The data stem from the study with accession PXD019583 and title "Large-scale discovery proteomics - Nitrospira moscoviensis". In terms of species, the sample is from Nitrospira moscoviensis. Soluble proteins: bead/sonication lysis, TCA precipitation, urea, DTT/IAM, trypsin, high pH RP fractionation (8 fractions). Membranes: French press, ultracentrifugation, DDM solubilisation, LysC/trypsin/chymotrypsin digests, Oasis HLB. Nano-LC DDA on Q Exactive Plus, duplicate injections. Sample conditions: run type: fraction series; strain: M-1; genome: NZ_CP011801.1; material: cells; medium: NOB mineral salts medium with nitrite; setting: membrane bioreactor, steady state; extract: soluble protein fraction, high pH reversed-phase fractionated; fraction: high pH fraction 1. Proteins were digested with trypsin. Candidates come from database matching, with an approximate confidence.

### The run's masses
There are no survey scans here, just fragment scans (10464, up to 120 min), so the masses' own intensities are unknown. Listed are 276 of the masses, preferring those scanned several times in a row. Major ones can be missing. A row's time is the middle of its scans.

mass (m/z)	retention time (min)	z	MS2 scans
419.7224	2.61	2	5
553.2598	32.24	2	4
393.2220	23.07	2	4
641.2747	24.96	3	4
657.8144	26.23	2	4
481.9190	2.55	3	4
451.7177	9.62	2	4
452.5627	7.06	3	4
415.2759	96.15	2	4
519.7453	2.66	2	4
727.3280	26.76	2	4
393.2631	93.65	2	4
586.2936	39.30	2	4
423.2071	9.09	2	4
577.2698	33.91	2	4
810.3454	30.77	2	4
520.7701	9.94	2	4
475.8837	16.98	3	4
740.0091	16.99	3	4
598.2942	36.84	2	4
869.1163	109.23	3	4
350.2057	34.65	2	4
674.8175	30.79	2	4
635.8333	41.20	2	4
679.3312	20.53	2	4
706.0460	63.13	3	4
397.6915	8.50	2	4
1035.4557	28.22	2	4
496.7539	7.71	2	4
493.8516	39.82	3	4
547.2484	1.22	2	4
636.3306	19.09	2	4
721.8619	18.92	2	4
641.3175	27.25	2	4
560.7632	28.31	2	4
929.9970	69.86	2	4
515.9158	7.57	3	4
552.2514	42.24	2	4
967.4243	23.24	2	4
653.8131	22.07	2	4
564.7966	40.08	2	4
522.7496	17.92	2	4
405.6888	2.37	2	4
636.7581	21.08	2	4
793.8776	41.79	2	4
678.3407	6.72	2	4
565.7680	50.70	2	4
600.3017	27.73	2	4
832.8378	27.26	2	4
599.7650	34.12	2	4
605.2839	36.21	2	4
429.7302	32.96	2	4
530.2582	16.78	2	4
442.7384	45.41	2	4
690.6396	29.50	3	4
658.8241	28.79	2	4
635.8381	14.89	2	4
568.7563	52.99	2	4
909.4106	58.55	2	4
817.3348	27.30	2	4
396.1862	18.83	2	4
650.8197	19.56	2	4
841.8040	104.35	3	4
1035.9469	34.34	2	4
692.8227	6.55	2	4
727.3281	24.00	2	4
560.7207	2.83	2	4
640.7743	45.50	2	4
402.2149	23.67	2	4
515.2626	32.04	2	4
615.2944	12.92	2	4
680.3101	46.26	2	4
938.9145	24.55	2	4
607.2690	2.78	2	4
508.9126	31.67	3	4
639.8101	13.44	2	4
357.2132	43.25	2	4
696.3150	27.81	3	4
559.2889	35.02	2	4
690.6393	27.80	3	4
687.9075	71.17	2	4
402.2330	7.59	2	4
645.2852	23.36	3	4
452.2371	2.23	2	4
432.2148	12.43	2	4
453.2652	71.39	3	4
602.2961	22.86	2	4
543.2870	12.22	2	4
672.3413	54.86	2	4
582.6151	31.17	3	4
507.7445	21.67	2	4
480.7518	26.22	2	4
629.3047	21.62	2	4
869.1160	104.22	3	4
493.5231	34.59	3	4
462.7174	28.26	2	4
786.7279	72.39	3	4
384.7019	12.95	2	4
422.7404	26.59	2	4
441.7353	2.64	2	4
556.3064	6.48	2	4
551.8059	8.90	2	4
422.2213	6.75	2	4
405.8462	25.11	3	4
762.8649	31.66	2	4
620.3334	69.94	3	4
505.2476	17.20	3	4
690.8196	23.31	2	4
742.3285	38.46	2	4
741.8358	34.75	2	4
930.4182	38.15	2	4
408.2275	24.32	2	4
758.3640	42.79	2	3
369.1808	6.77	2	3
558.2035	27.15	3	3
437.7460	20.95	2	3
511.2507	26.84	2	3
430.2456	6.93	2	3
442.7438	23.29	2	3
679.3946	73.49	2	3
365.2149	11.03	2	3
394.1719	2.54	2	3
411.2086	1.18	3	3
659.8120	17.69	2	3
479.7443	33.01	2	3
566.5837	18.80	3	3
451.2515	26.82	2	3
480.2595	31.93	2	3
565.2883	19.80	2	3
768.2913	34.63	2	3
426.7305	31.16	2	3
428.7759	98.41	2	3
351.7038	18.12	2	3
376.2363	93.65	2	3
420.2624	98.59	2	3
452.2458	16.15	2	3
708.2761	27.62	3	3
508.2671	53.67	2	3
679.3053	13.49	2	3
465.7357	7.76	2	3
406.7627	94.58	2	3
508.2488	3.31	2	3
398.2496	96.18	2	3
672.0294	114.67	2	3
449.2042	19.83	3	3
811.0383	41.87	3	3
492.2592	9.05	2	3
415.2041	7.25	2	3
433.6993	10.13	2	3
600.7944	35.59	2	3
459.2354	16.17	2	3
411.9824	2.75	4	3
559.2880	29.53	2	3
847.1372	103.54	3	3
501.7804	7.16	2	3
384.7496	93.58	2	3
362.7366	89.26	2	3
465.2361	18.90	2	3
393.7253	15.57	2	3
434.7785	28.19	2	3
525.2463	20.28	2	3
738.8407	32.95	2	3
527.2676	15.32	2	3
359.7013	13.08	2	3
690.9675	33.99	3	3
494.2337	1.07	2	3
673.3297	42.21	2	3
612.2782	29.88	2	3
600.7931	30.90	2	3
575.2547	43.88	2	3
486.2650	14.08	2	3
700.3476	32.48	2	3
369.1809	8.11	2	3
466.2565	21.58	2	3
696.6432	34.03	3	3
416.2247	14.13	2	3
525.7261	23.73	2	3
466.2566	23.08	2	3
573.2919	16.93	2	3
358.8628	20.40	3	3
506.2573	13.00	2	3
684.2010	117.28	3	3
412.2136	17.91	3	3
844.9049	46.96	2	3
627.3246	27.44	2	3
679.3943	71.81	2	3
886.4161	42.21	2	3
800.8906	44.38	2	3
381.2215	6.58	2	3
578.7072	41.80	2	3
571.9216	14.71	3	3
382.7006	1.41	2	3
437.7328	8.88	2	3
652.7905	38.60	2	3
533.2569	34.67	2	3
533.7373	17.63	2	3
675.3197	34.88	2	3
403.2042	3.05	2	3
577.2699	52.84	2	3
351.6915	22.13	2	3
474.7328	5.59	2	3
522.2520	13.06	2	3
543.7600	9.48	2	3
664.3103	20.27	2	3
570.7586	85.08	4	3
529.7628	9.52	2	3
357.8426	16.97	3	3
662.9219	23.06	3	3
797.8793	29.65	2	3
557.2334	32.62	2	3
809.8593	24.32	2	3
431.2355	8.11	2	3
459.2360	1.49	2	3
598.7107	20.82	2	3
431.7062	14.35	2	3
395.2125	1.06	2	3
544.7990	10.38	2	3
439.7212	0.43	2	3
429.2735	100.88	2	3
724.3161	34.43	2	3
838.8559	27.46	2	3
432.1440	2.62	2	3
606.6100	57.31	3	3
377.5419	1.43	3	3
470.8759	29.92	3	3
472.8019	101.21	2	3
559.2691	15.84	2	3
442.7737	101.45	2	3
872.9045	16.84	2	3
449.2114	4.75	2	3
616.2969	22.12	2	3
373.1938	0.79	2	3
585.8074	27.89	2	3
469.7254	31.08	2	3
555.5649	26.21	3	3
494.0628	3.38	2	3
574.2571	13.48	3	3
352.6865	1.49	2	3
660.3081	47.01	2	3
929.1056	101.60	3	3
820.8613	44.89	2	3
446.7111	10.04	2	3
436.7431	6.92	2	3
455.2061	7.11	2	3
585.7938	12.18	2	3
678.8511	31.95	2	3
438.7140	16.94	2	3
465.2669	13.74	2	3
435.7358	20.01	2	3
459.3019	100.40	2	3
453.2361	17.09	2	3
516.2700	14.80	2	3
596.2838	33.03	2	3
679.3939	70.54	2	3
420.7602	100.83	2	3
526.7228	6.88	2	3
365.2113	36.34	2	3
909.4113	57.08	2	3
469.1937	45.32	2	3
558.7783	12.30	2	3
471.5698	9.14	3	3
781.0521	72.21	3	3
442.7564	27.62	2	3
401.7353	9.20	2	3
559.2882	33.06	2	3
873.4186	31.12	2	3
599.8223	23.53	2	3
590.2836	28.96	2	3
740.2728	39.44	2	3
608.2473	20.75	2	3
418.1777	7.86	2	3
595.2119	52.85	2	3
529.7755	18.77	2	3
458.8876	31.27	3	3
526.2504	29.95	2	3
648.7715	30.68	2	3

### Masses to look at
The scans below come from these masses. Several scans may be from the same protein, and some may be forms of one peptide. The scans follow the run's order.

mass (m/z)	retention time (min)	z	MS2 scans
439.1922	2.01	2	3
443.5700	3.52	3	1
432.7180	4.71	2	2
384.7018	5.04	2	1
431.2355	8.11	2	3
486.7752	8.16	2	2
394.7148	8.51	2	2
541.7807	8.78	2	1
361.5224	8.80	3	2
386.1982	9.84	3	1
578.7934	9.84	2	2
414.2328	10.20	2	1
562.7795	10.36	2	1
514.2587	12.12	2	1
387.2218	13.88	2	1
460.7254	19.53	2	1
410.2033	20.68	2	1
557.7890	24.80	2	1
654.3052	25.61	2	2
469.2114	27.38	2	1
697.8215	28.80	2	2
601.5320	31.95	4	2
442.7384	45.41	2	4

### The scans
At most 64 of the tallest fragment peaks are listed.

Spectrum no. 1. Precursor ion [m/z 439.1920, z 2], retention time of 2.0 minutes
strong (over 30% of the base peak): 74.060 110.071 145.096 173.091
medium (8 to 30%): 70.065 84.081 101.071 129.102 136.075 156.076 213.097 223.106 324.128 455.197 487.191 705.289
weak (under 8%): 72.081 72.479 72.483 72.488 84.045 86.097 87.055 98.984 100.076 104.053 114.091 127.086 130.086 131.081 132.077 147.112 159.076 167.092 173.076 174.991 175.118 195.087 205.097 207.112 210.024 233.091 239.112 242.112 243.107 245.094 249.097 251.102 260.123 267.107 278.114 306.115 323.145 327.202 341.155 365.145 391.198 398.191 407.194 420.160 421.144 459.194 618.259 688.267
Assigned peaks: a1 (74.060), imm. Q-NH3 (84.045), imm. N (87.055), imm. Q (101.071), imm. H (110.071), internal AS-CO (131.081), imm. Y (136.075), a2 (145.096), y1 (156.076), internal AS (159.076), b2 (173.091), y2-H2O (195.087), y2 (213.097), internal SY-CO (223.106), internal SY-H2O (233.091), b3-H2O (242.112), internal NQ (243.107), internal SY (251.102), b3 (260.123), internal YN (278.114), y3-H2O (323.145), y3-NH3 (324.128), y3 (341.155), internal SYN (365.145), y4 (455.197), y5 (618.259), y6-NH3 (688.267), y6 (705.289)
Likeliest peptide: TASYNQGH
Match probability: 0.99
Other possibilities: none close

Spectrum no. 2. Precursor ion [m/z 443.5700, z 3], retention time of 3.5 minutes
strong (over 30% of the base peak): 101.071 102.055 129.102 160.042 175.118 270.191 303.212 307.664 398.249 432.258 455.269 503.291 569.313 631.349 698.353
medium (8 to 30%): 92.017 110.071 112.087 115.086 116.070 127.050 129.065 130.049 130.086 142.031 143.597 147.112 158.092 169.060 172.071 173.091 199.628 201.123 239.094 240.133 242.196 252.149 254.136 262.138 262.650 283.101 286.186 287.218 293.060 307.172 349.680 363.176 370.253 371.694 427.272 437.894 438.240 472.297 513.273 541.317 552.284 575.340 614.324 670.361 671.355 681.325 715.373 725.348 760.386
Assigned peaks: imm. Q (101.071), imm. E (102.055), imm. R-NH3 (112.087), y2-NH3²⁺ (143.597), y1-NH3 (158.092), internal GN (172.071), y1 (175.118), b3²⁺ (199.628), a2 (242.196), y4²⁺ (252.149), b2 (270.191), y2-NH3 (286.186), y2 (303.212), y5-H2O²⁺ (307.172), y5-NH3²⁺ (307.664), b6²⁺ (349.680), a3 (370.253), y6-H2O²⁺ (371.694), b3 (398.249), a4 (427.272), y3 (432.258), p-NH3³⁺ (437.894), b4-NH3 (438.240), b4 (455.269), y4 (503.291), a5 (541.317), b5-NH3 (552.284), b5 (569.313), y5-NH3 (614.324), y5 (631.349), a6 (670.361), b6-NH3 (681.325), b6 (698.353), y6 (760.386)
Likeliest peptide: RLQGNEQAEKR
Match probability: 0.99
Other possibilities: none close

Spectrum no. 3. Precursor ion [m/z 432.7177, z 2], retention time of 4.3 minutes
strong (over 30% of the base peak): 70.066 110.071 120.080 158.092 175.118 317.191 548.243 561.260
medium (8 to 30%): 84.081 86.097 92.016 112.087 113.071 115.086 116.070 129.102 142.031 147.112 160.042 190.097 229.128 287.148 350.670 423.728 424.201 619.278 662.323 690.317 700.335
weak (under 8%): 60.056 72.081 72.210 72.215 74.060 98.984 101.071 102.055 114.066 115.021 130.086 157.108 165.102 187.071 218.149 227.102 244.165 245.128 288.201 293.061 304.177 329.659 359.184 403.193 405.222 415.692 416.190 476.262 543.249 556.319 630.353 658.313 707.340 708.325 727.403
Assigned peaks: imm. E (102.055), imm. R-NH3 (112.087), imm. F (120.080), y1-H2O (157.108), y1-NH3 (158.092), y1 (175.118), internal DA (187.071), y2-NH3 (229.128), b2-NH3 (287.148), b2 (304.177), y3 (317.191), y6-NH3²⁺ (350.670), y6²⁺ (359.184), a3 (405.222), b3-NH3 (416.190), p-NH3²⁺ (424.201), y5-H2O (543.249), b4 (548.243), y5 (561.260), b5 (619.278), a6 (662.323), b6 (690.317), y6-NH3 (700.335)
Likeliest peptide: FREDAAR
Match probability: 0.98
Other possibilities: none close

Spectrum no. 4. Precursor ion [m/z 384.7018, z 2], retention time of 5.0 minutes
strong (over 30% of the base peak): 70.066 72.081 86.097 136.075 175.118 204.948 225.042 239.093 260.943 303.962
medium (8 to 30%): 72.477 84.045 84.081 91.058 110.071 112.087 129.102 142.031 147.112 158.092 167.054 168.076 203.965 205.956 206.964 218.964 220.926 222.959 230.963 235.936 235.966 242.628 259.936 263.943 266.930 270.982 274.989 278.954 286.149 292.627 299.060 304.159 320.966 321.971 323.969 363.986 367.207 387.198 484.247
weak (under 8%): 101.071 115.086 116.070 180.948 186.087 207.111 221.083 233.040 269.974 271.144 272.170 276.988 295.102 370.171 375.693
Assigned peaks: imm. P (70.066), imm. V (72.081), imm. Q-NH3 (84.045), a1 (101.071), imm. R-NH3 (112.087), a2 (158.092), b2-H2O (168.076), y1 (175.118), b2 (186.087), y4²⁺ (242.628), y3-NH3 (370.171), p-H2O²⁺ (375.693), y3 (387.198), y4 (484.247)
Likeliest peptide: QGVPPDR
Match probability: 0.45
Other possibilities: none of these (0.55)

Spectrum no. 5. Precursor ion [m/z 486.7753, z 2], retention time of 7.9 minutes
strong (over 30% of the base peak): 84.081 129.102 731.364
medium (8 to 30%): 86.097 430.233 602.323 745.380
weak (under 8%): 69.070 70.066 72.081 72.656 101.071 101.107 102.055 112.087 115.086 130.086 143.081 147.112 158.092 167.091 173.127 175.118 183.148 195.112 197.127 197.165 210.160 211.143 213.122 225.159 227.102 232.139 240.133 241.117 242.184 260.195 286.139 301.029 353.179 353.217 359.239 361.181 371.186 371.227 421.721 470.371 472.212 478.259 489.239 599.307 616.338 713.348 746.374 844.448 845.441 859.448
Assigned peaks: imm. K-NH3 (84.081), imm. L/I (86.097), imm. Q (101.071), imm. K (101.107), imm. E (102.055), imm. R-NH3 (112.087), y1-NH3 (158.092), y1 (175.118), b2-NH3 (225.159), y2 (232.139), b2 (242.184), b3-H2O (353.217), y3 (361.181), b3 (371.227), y7-NH3²⁺ (421.721), y7²⁺ (430.233), y4-NH3 (472.212), p-NH3²⁺ (478.259), y4 (489.239), y5 (602.323), y6-H2O (713.348), y6 (731.364)
Likeliest peptide: IKEIQEGR
Match probability: 0.99
Other possibilities: none close

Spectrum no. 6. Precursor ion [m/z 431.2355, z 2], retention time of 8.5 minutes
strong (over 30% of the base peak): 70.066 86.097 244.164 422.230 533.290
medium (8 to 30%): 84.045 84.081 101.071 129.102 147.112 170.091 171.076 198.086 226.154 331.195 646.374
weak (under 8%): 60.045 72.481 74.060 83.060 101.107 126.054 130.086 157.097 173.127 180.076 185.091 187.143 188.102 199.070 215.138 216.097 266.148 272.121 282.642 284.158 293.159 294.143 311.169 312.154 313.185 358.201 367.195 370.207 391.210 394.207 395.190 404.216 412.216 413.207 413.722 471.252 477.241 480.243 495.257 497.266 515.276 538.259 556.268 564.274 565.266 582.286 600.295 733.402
Assigned peaks: imm. S (60.045), imm. P (70.066), imm. T (74.060), imm. Q-NH3 (84.045), imm. K-NH3 (84.081), imm. L/I (86.097), a1 (101.071), imm. K (101.107), y1-H2O (129.102), y1-NH3 (130.086), y1 (147.112), internal SP-CO (157.097), internal SP (185.091), internal LT-CO (187.143), a2 (188.102), b2-H2O (198.086), b2-NH3 (199.070), internal LT (215.138), b2 (216.097), y2-H2O (226.154), y2 (244.164), b3-H2O (311.169), b3-NH3 (312.154), y3-H2O (313.185), y3 (331.195), y7-H2O²⁺ (358.201), b4-H2O (412.216), p-H2O²⁺ (422.230), y5-H2O (515.276), y5 (533.290), b6-H2O (600.295), y6 (646.374), y7 (733.402)
Likeliest peptide: QSLTTSPK
Match probability: 0.99
Other possibilities: none close

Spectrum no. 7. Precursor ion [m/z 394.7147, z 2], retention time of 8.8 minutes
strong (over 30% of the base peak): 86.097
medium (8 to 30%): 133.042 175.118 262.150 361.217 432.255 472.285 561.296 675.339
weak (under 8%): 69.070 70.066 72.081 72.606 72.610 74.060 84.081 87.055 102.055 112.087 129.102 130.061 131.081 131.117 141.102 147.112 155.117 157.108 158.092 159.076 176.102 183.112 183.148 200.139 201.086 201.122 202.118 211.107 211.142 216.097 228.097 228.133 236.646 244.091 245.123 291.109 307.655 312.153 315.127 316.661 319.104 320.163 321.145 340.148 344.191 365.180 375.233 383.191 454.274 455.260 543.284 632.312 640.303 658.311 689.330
Assigned peaks: imm. V (72.081), imm. L/I (86.097), imm. N (87.055), imm. E (102.055), imm. R-NH3 (112.087), y1-H2O (157.108), y1-NH3 (158.092), y1 (175.118), a2 (200.139), internal EA (201.086), b2-NH3 (211.107), internal NE-CO (216.097), b2 (228.133), internal NE (244.091), y2-NH3 (245.123), y2 (262.150), internal NEA (315.127), b3-NH3 (340.148), y3-NH3 (344.191), y3 (361.217), y4 (432.255), y5-H2O (543.284), y5 (561.296), y6-NH3 (658.311), y6 (675.339)
Likeliest peptide: INEAVSR
Match probability: 0.99
Other possibilities: none close

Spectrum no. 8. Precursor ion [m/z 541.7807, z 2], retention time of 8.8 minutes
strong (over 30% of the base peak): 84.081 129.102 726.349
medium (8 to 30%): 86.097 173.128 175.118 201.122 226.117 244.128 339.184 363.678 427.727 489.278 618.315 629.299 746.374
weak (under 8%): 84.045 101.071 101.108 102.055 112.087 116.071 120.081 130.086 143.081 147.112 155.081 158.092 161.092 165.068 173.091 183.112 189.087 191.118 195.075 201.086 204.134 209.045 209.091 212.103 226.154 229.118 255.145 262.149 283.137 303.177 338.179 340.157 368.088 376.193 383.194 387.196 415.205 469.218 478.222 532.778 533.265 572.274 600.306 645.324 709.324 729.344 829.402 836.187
Assigned peaks: imm. K-NH3 (84.081), imm. L/I (86.097), imm. K (101.108), imm. R-NH3 (112.087), y1-NH3 (158.092), y1 (175.118), a2 (201.122), internal PGA (226.117), b2 (229.118), internal ANP (283.137), internal PGAN (340.157), y7²⁺ (363.678), y3 (387.196), y8²⁺ (427.727), p-H2O²⁺ (532.778), p-NH3²⁺ (533.265), y5 (572.274), y6 (629.299), y7-NH3 (709.324), y7 (726.349)
Likeliest peptide: IDKPGANPDR
Match probability: 0.99
Other possibilities: none close

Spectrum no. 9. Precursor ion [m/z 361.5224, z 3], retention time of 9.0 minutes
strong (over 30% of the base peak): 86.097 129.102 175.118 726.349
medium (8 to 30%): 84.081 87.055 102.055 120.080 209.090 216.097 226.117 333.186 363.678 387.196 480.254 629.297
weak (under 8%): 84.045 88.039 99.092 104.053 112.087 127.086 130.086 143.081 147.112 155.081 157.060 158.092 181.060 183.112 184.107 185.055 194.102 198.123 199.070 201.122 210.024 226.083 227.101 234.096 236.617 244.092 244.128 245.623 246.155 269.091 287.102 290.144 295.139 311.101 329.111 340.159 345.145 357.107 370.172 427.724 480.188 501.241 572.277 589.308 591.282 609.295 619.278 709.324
Same neutral mass as scan 8, in a different charge state and at about the same time. The peaks in common include scan 8's y1, y3, y5, y6, y7, y7²⁺ and y8²⁺.
Assigned peaks: imm. K-NH3 (84.081), imm. L/I (86.097), imm. N (87.055), imm. D (88.039), imm. R-NH3 (112.087), internal PG-CO (127.086), internal PG (155.081), y1-NH3 (158.092), y1 (175.118), y3²⁺ (194.102), a2 (201.122), internal PGA (226.117), internal DK (244.128), y2 (290.144), internal PGAN (340.159), y7²⁺ (363.678), y3-NH3 (370.172), y3 (387.196), y8²⁺ (427.724), y4 (501.241), y5 (572.277), y6 (629.297), y7-NH3 (709.324), y7 (726.349)
Likeliest peptide: IDKPGANPDR
Match probability: 0.99
Other possibilities: none close

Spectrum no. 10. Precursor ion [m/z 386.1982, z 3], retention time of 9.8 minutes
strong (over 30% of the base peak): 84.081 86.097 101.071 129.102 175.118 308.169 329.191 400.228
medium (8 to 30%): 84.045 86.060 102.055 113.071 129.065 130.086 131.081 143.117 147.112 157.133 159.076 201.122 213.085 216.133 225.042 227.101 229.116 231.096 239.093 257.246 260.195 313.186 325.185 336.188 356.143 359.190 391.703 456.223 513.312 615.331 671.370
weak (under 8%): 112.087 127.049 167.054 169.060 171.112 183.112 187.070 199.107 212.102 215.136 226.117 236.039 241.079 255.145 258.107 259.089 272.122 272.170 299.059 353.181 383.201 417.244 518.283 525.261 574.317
Assigned peaks: imm. E-H2O (84.045), imm. K-NH3 (84.081), a2 (101.071), imm. E (102.055), b2 (129.065), y1-H2O (129.102), y1-NH3 (130.086), y1 (147.112), y6²⁺ (336.188), y3 (359.190), y7-H2O²⁺ (391.703), y8-H2O²⁺ (456.223), y5 (574.317), y6 (671.370)
Likeliest peptide: GAVEEPSKPDK
Match probability: 0.99
Other possibilities: none close

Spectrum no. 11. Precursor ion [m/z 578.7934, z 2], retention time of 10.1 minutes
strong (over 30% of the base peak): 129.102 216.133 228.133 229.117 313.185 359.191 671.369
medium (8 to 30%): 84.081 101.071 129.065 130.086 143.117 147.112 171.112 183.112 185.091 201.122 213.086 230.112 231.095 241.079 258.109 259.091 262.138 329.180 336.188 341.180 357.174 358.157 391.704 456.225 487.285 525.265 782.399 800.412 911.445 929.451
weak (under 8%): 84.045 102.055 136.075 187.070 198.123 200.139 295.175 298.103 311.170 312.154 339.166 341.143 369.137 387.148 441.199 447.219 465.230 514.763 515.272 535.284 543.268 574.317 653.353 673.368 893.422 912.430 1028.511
The same neutral mass as scan 10, in a different charge state and at about the same time. Shared peaks include that scan's b2, y1, y3, y5, y6 and y6²⁺.
Assigned peaks: imm. E-H2O (84.045), imm. K-NH3 (84.081), a2 (101.071), imm. E (102.055), b2 (129.065), y1-H2O (129.102), y1-NH3 (130.086), internal AV-CO (143.117), y1 (147.112), internal AV (171.112), internal PS (185.091), internal SK-H2O (198.123), a3 (200.139), internal VE-CO (201.122), internal PD (213.086), internal SK (216.133), b3 (228.133), internal VE (229.117), internal EE-CO (231.095), internal EE-H2O (241.079), internal EE (259.091), y2 (262.138), internal PSK-H2O (295.175), internal PSK (313.185), a4 (329.180), y6²⁺ (336.188), b4-H2O (339.166), y3-H2O (341.180), b4 (357.174), internal VEE (358.157), y3 (359.191), y7-H2O²⁺ (391.704), y8-H2O²⁺ (456.225), y8²⁺ (465.230), y4 (487.285), y9²⁺ (514.763), internal PSKPD (525.265), y5 (574.317), y6-H2O (653.353), y6 (671.369), y7-H2O (782.399), y7 (800.412), y8-H2O (911.445), y8-NH3 (912.430), y8 (929.451), y9 (1028.511)
Likeliest peptide: GAVEEPSKPDK
Match probability: 0.99
Other possibilities: none close

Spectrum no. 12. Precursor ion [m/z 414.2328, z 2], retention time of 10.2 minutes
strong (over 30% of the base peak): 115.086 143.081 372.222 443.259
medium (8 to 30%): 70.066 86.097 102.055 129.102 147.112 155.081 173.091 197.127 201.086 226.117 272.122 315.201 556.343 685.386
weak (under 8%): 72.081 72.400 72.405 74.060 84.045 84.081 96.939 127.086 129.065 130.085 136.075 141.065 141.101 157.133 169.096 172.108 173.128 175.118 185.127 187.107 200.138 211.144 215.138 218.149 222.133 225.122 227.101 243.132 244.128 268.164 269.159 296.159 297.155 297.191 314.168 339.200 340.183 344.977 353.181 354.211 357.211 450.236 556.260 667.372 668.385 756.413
Assigned peaks: imm. P (70.066), imm. E-H2O (84.045), imm. K-NH3 (84.081), imm. L/I (86.097), imm. E (102.055), a2 (115.086), internal GP-CO (127.086), internal AG (129.065), y1-H2O (129.102), y1-NH3 (130.085), internal PA-CO (141.101), b2 (143.081), y1 (147.112), internal GP (155.081), internal LA-CO (157.133), internal PA (169.096), internal AE-CO (173.091), internal LA (185.127), y2-H2O (200.138), internal AE (201.086), internal EL-CO (215.138), y2 (218.149), y5²⁺ (222.133), internal EL-H2O (225.122), internal AGP (226.117), internal EL (243.132), a3 (244.128), b3 (272.122), internal AEL-H2O (296.159), internal AGPA (297.155), y3-H2O (297.191), internal AEL (314.168), y3 (315.201), internal LAGP (339.200), y4-H2O (354.211), y4 (372.222), y5 (443.259), y6 (556.343), y7-H2O (667.372), y7 (685.386)
Likeliest peptide: AAELAGPAK
Match probability: 0.99
Other possibilities: none close

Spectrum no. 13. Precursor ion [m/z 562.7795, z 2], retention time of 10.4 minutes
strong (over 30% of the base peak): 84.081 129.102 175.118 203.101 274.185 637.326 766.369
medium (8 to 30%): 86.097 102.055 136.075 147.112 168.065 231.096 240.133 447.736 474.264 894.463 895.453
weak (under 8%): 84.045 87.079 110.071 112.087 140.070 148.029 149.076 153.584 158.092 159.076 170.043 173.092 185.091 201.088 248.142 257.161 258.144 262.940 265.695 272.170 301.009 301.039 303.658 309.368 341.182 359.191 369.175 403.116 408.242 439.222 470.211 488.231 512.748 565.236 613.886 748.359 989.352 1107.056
Assigned peaks: imm. E-H2O (84.045), imm. K-NH3 (84.081), imm. E (102.055), imm. R-NH3 (112.087), imm. Y (136.075), y1-NH3 (158.092), internal AE-CO (173.092), y1 (175.118), internal AE (201.088), a2 (203.101), b2 (231.096), internal EK-H2O (240.133), y2-NH3 (257.161), internal EK (258.144), y2 (274.185), b3-H2O (341.182), b3 (359.191), y7-NH3²⁺ (439.222), y7²⁺ (447.736), y4 (474.264), b4 (488.231), y5 (637.326), y6-H2O (748.359), y6 (766.369), y7 (894.463)
Likeliest peptide: TEKEYAEVR
Match probability: 0.99
Other possibilities: none close

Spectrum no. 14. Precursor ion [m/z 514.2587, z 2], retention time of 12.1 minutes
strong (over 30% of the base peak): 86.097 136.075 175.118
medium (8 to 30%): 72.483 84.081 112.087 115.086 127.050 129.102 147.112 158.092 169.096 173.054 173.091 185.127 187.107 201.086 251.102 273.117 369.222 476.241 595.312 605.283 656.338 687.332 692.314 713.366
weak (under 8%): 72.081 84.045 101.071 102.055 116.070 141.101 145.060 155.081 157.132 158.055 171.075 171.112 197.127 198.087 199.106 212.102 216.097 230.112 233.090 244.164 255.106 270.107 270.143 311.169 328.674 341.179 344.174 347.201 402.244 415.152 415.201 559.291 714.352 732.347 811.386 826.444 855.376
Assigned peaks: imm. E-H2O (84.045), imm. E (102.055), imm. R-NH3 (112.087), y1-NH3 (158.092), a2 (171.112), y1 (175.118), b2 (199.106), b3 (270.143), b4 (341.179), y7²⁺ (344.174), y7 (687.332)
Likeliest peptide: TPAAPAESAGR
Match probability: 0.30
Other possibilities: none of these (0.70)

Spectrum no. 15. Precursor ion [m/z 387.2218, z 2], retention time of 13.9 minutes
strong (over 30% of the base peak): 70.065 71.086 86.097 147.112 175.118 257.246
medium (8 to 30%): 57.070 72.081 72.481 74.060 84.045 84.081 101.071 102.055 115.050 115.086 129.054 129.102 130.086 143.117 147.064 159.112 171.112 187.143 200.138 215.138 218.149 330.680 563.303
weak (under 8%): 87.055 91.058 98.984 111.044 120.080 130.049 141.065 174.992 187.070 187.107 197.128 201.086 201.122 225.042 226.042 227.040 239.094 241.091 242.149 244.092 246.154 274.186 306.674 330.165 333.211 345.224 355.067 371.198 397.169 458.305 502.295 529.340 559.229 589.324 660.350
Assigned peaks: imm. P (70.065), imm. V (72.081), imm. T (74.060), imm. E-H2O (84.045), imm. K-NH3 (84.081), imm. L/I (86.097), imm. E (102.055), y1-H2O (129.102), y1-NH3 (130.086), y1 (147.112), y6²⁺ (330.680), y3 (333.211), y5 (563.303), y6 (660.350)
Likeliest peptide: LPTESVK
Match probability: 0.90
Other possibilities: none close
Likely interfering peptide: GGEALAVR [z=2] - b2 (115.050), y1 (175.118), b3 (244.092), y2 (274.186), y3 (345.224), y4 (458.305), y5 (529.340)

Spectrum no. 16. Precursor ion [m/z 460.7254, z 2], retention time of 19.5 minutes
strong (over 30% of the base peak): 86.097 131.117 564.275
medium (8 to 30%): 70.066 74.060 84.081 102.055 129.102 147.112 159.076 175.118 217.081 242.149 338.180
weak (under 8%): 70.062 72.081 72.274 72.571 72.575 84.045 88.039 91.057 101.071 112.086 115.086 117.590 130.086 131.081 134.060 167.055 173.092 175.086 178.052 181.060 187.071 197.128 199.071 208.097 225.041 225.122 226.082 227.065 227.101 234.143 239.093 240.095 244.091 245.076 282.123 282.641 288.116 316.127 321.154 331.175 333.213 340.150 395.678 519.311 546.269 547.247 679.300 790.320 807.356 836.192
Assigned peaks: imm. P (70.066), imm. E-H2O (84.045), imm. L/I (86.097), imm. D (88.039), imm. Q (101.071), imm. E (102.055), imm. R-NH3 (112.086), y1 (175.118), b2-NH3 (225.122), internal PE (227.101), b2 (242.149), internal QD (244.091), y4²⁺ (282.641), y2-NH3 (321.154), y2 (338.180), y5²⁺ (340.150), y4-H2O (546.269), y4-NH3 (547.247), y4 (564.275), y5 (679.300), y6 (807.356)
Likeliest peptide: LQDPEYR
Match probability: 0.95
Other possibilities: none close

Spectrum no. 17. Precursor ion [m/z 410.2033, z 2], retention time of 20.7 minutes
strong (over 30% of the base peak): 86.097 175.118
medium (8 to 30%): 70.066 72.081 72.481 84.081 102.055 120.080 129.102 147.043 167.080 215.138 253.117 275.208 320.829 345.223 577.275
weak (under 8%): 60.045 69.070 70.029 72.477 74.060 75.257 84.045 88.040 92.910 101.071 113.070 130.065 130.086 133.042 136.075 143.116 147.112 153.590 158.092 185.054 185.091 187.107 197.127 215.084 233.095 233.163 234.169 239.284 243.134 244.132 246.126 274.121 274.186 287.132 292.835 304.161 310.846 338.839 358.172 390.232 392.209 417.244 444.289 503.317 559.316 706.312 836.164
Assigned peaks: imm. V (72.081), imm. E-H2O (84.045), imm. D (88.040), a1 (102.055), y1-NH3 (158.092), y1 (175.118), a2 (233.095), y2 (274.186), y3 (345.223), y4 (444.289), y5 (559.316)
Likeliest peptide: EMDVAVR
Match probability: 0.85
Other possibilities: none of these (0.15)

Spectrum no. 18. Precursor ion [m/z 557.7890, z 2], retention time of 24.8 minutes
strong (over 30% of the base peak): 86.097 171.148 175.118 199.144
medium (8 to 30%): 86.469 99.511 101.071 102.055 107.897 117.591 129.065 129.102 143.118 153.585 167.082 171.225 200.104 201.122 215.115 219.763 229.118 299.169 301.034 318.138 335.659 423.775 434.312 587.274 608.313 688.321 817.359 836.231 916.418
Assigned peaks: imm. E (102.055), a2 (171.148), y1 (175.118), b2 (199.144), y6-H2O²⁺ (335.659), y5 (587.274), y6 (688.321), y7 (817.359), y8 (916.418)
Likeliest peptide: VVVETPEGER
Match probability: 0.90
Other possibilities: none close

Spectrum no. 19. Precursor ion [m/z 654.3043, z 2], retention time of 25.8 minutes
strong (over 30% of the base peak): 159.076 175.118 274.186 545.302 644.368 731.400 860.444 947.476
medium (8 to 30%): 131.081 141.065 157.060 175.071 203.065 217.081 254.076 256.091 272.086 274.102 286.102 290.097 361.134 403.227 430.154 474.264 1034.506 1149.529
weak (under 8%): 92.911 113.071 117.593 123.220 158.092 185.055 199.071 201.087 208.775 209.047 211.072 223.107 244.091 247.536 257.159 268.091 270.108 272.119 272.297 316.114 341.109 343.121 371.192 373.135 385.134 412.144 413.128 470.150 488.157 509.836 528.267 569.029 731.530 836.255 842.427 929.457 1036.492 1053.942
Assigned peaks: a2 (131.081), b2-H2O (141.065), internal SS-H2O (157.060), y1-NH3 (158.092), b2 (159.076), internal SS (175.071), y1 (175.118), internal SD-H2O (185.055), internal SE-H2O (199.071), internal AE (201.087), internal SD (203.065), internal SE (217.081), b3-H2O (256.091), y2-NH3 (257.159), internal SDS-H2O (272.086), b3 (274.102), y2 (274.186), internal SDS (290.097), b4-H2O (343.121), b4 (361.134), internal VAAE (371.192), y3 (403.227), b5-H2O (430.154), y4 (474.264), y5 (545.302), y6 (644.368), y7 (731.400), y8-H2O (842.427), y8 (860.444), y9-H2O (929.457), y9 (947.476), y10 (1034.506), y11 (1149.529)
Likeliest peptide: ASDSSESVAAEVR
Match probability: 0.99
Other possibilities: none close

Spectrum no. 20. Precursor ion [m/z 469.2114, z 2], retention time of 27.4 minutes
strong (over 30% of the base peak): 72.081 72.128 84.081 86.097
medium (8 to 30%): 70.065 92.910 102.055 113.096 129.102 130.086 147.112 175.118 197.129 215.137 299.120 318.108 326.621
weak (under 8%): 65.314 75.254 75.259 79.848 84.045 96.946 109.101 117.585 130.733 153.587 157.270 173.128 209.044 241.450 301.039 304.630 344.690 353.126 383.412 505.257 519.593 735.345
Assigned peaks: -
Likeliest peptide: not identified

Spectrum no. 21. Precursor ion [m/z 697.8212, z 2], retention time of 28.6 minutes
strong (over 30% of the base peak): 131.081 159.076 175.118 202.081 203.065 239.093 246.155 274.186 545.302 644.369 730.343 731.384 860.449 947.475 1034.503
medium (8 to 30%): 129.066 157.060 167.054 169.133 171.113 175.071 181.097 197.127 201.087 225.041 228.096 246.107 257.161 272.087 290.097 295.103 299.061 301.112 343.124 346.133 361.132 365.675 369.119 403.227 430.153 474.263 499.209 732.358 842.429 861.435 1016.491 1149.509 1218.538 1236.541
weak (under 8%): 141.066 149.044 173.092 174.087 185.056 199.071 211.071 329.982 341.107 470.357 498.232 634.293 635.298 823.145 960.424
Compared with scan 19, this peptide measures about 87.03 Da heavier. Shared peaks include scan 19's y2, y3, y4, y5, y6, y8, y9 and y10. Moved by the same mass: that scan's b2 to 246.107 (b3 here), b3 to 361.132 (b4 here).
Assigned peaks: a2 (131.081), b2-H2O (141.066), internal SS-H2O (157.060), b2 (159.076), internal VA (171.113), internal AE-CO (173.092), internal SS (175.071), y1 (175.118), internal SD-H2O (185.056), internal AE (201.087), internal SD (203.065), b3-H2O (228.096), b3 (246.107), y2-NH3 (257.161), internal SDS-H2O (272.087), y2 (274.186), internal SDS (290.097), b4-H2O (343.124), b4 (361.132), y3 (403.227), b5-H2O (430.153), y4 (474.263), y5 (545.302), y6 (644.369), y8-H2O (842.429), y8 (860.449), y9 (947.475), y10-H2O (1016.491), y10 (1034.503)
Likeliest peptide: SASDSSESVAAEVR
Match probability: 0.99
Other possibilities: none close

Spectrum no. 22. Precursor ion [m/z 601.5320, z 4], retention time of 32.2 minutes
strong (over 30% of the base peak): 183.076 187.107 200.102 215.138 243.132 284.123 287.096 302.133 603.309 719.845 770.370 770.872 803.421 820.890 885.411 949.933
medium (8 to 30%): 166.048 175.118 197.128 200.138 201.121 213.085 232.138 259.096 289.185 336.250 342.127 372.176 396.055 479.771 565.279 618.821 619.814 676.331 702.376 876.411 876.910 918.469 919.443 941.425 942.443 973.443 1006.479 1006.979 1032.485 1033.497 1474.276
Assigned peaks: -
Likeliest peptide: unidentified

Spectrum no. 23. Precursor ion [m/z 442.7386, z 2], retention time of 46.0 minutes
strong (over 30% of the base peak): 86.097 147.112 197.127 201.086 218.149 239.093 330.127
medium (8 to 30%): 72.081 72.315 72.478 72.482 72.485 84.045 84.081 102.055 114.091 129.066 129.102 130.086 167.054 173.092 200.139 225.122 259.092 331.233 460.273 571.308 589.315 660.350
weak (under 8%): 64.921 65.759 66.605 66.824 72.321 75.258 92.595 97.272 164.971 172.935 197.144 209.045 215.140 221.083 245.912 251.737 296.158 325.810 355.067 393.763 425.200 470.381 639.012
Assigned peaks: a1 (84.045), imm. K-NH3 (84.081), imm. L/I (86.097), imm. E (102.055), y1-H2O (129.102), y1-NH3 (130.086), y1 (147.112), internal AE-CO (173.092), a2 (197.127), y2-H2O (200.139), internal AE (201.086), y2 (218.149), b2 (225.122), internal EE (259.092), b3 (296.158), internal AEE (330.127), y3 (331.233), b4 (425.200), y4 (460.273), y5-H2O (571.308), y5 (589.315), y6 (660.350)
Likeliest peptide: [Gln->pyro-Glu]-QIAEEIAK
Match probability: 0.99
Other possibilities: none close

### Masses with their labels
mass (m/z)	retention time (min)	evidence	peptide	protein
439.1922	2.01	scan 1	TASYNQGH	Uncharacterized protein (A0A0K2GIZ3)
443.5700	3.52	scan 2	RLQGNEQAEKR	Light-independent protochlorophyllide reductase subunit B-like C-terminal domain-containing protein (A0A0K2G763)
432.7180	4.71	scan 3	FREDAAR	infB
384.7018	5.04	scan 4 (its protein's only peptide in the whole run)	QGVPPDR (only a guess)	cbbQ, if the peptide is right (rests on one peptide)
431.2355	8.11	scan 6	QSLTTSPK	Uncharacterized protein (A0A0K2GIZ3)
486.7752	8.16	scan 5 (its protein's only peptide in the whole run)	IKEIQEGR	Ferredoxin (A0A0K2G870) (rests on one peptide)
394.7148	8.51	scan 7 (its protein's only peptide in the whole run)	INEAVSR	Uncharacterized protein (A0A0K2G6W1) (rests on one peptide)
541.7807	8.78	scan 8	IDKPGANPDR	infB
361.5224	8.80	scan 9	IDKPGANPDR	infB
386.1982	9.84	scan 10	GAVEEPSKPDK	infB
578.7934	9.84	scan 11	GAVEEPSKPDK	infB
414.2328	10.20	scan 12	AAELAGPAK	infB
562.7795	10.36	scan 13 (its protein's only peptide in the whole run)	TEKEYAEVR	Putative ABC transporter, auxiliary component, ATP-dependent toluene efflux transporter (A0A0K2G898) (rests on one peptide)
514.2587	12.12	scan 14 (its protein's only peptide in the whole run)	TPAAPAESAGR (only a guess)	histidine kinase (A0A0K2GAE7), if the peptide is right (rests on one peptide)
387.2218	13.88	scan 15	LPTESVK	infB
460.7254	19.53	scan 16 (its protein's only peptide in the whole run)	LQDPEYR	Cytochrome c domain-containing protein (A0A0K2GH44) (rests on one peptide)
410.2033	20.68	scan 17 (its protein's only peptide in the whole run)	EMDVAVR	Uncharacterized protein (A0A0K2G8J5) (rests on one peptide)
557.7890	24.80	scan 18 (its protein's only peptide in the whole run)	VVVETPEGER	Amine oxidase domain-containing protein (A0A0K2GGC4) (rests on one peptide)
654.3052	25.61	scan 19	ASDSSESVAAEVR	Light-independent protochlorophyllide reductase subunit B-like C-terminal domain-containing protein (A0A0K2G763)
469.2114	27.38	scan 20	unknown	-
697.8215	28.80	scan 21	SASDSSESVAAEVR	Light-independent protochlorophyllide reductase subunit B-like C-terminal domain-containing protein (A0A0K2G763)
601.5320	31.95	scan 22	unknown	-
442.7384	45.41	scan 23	[Gln->pyro-Glu]-QIAEEIAK	Light-independent protochlorophyllide reductase subunit B-like C-terminal domain-containing protein (A0A0K2G763)

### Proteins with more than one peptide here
- Scans 1 and 6: 2 peptides of Uncharacterized protein (NITMOv2_4475, A0A0K2GIZ3). These scans cover residues 178-185 and 211-218 of its 218 residues.
- Scans 2, 19, 21 and 23: 4 peptides of Light-independent protochlorophyllide reductase subunit B-like C-terminal domain-containing protein (NITMOv2_0362, A0A0K2G763). These scans cover residues 2-15, 108-115 and 284-294 of its 333 residues.
- Scans 3, 8, 9, 10, 11, 12 and 15: 5 peptides of Translation initiation factor IF-2 (infB, A0A0K2GJQ7). These scans cover residues 71-81, 215-221, 448-457, 611-619 and 659-665 of its 838 residues.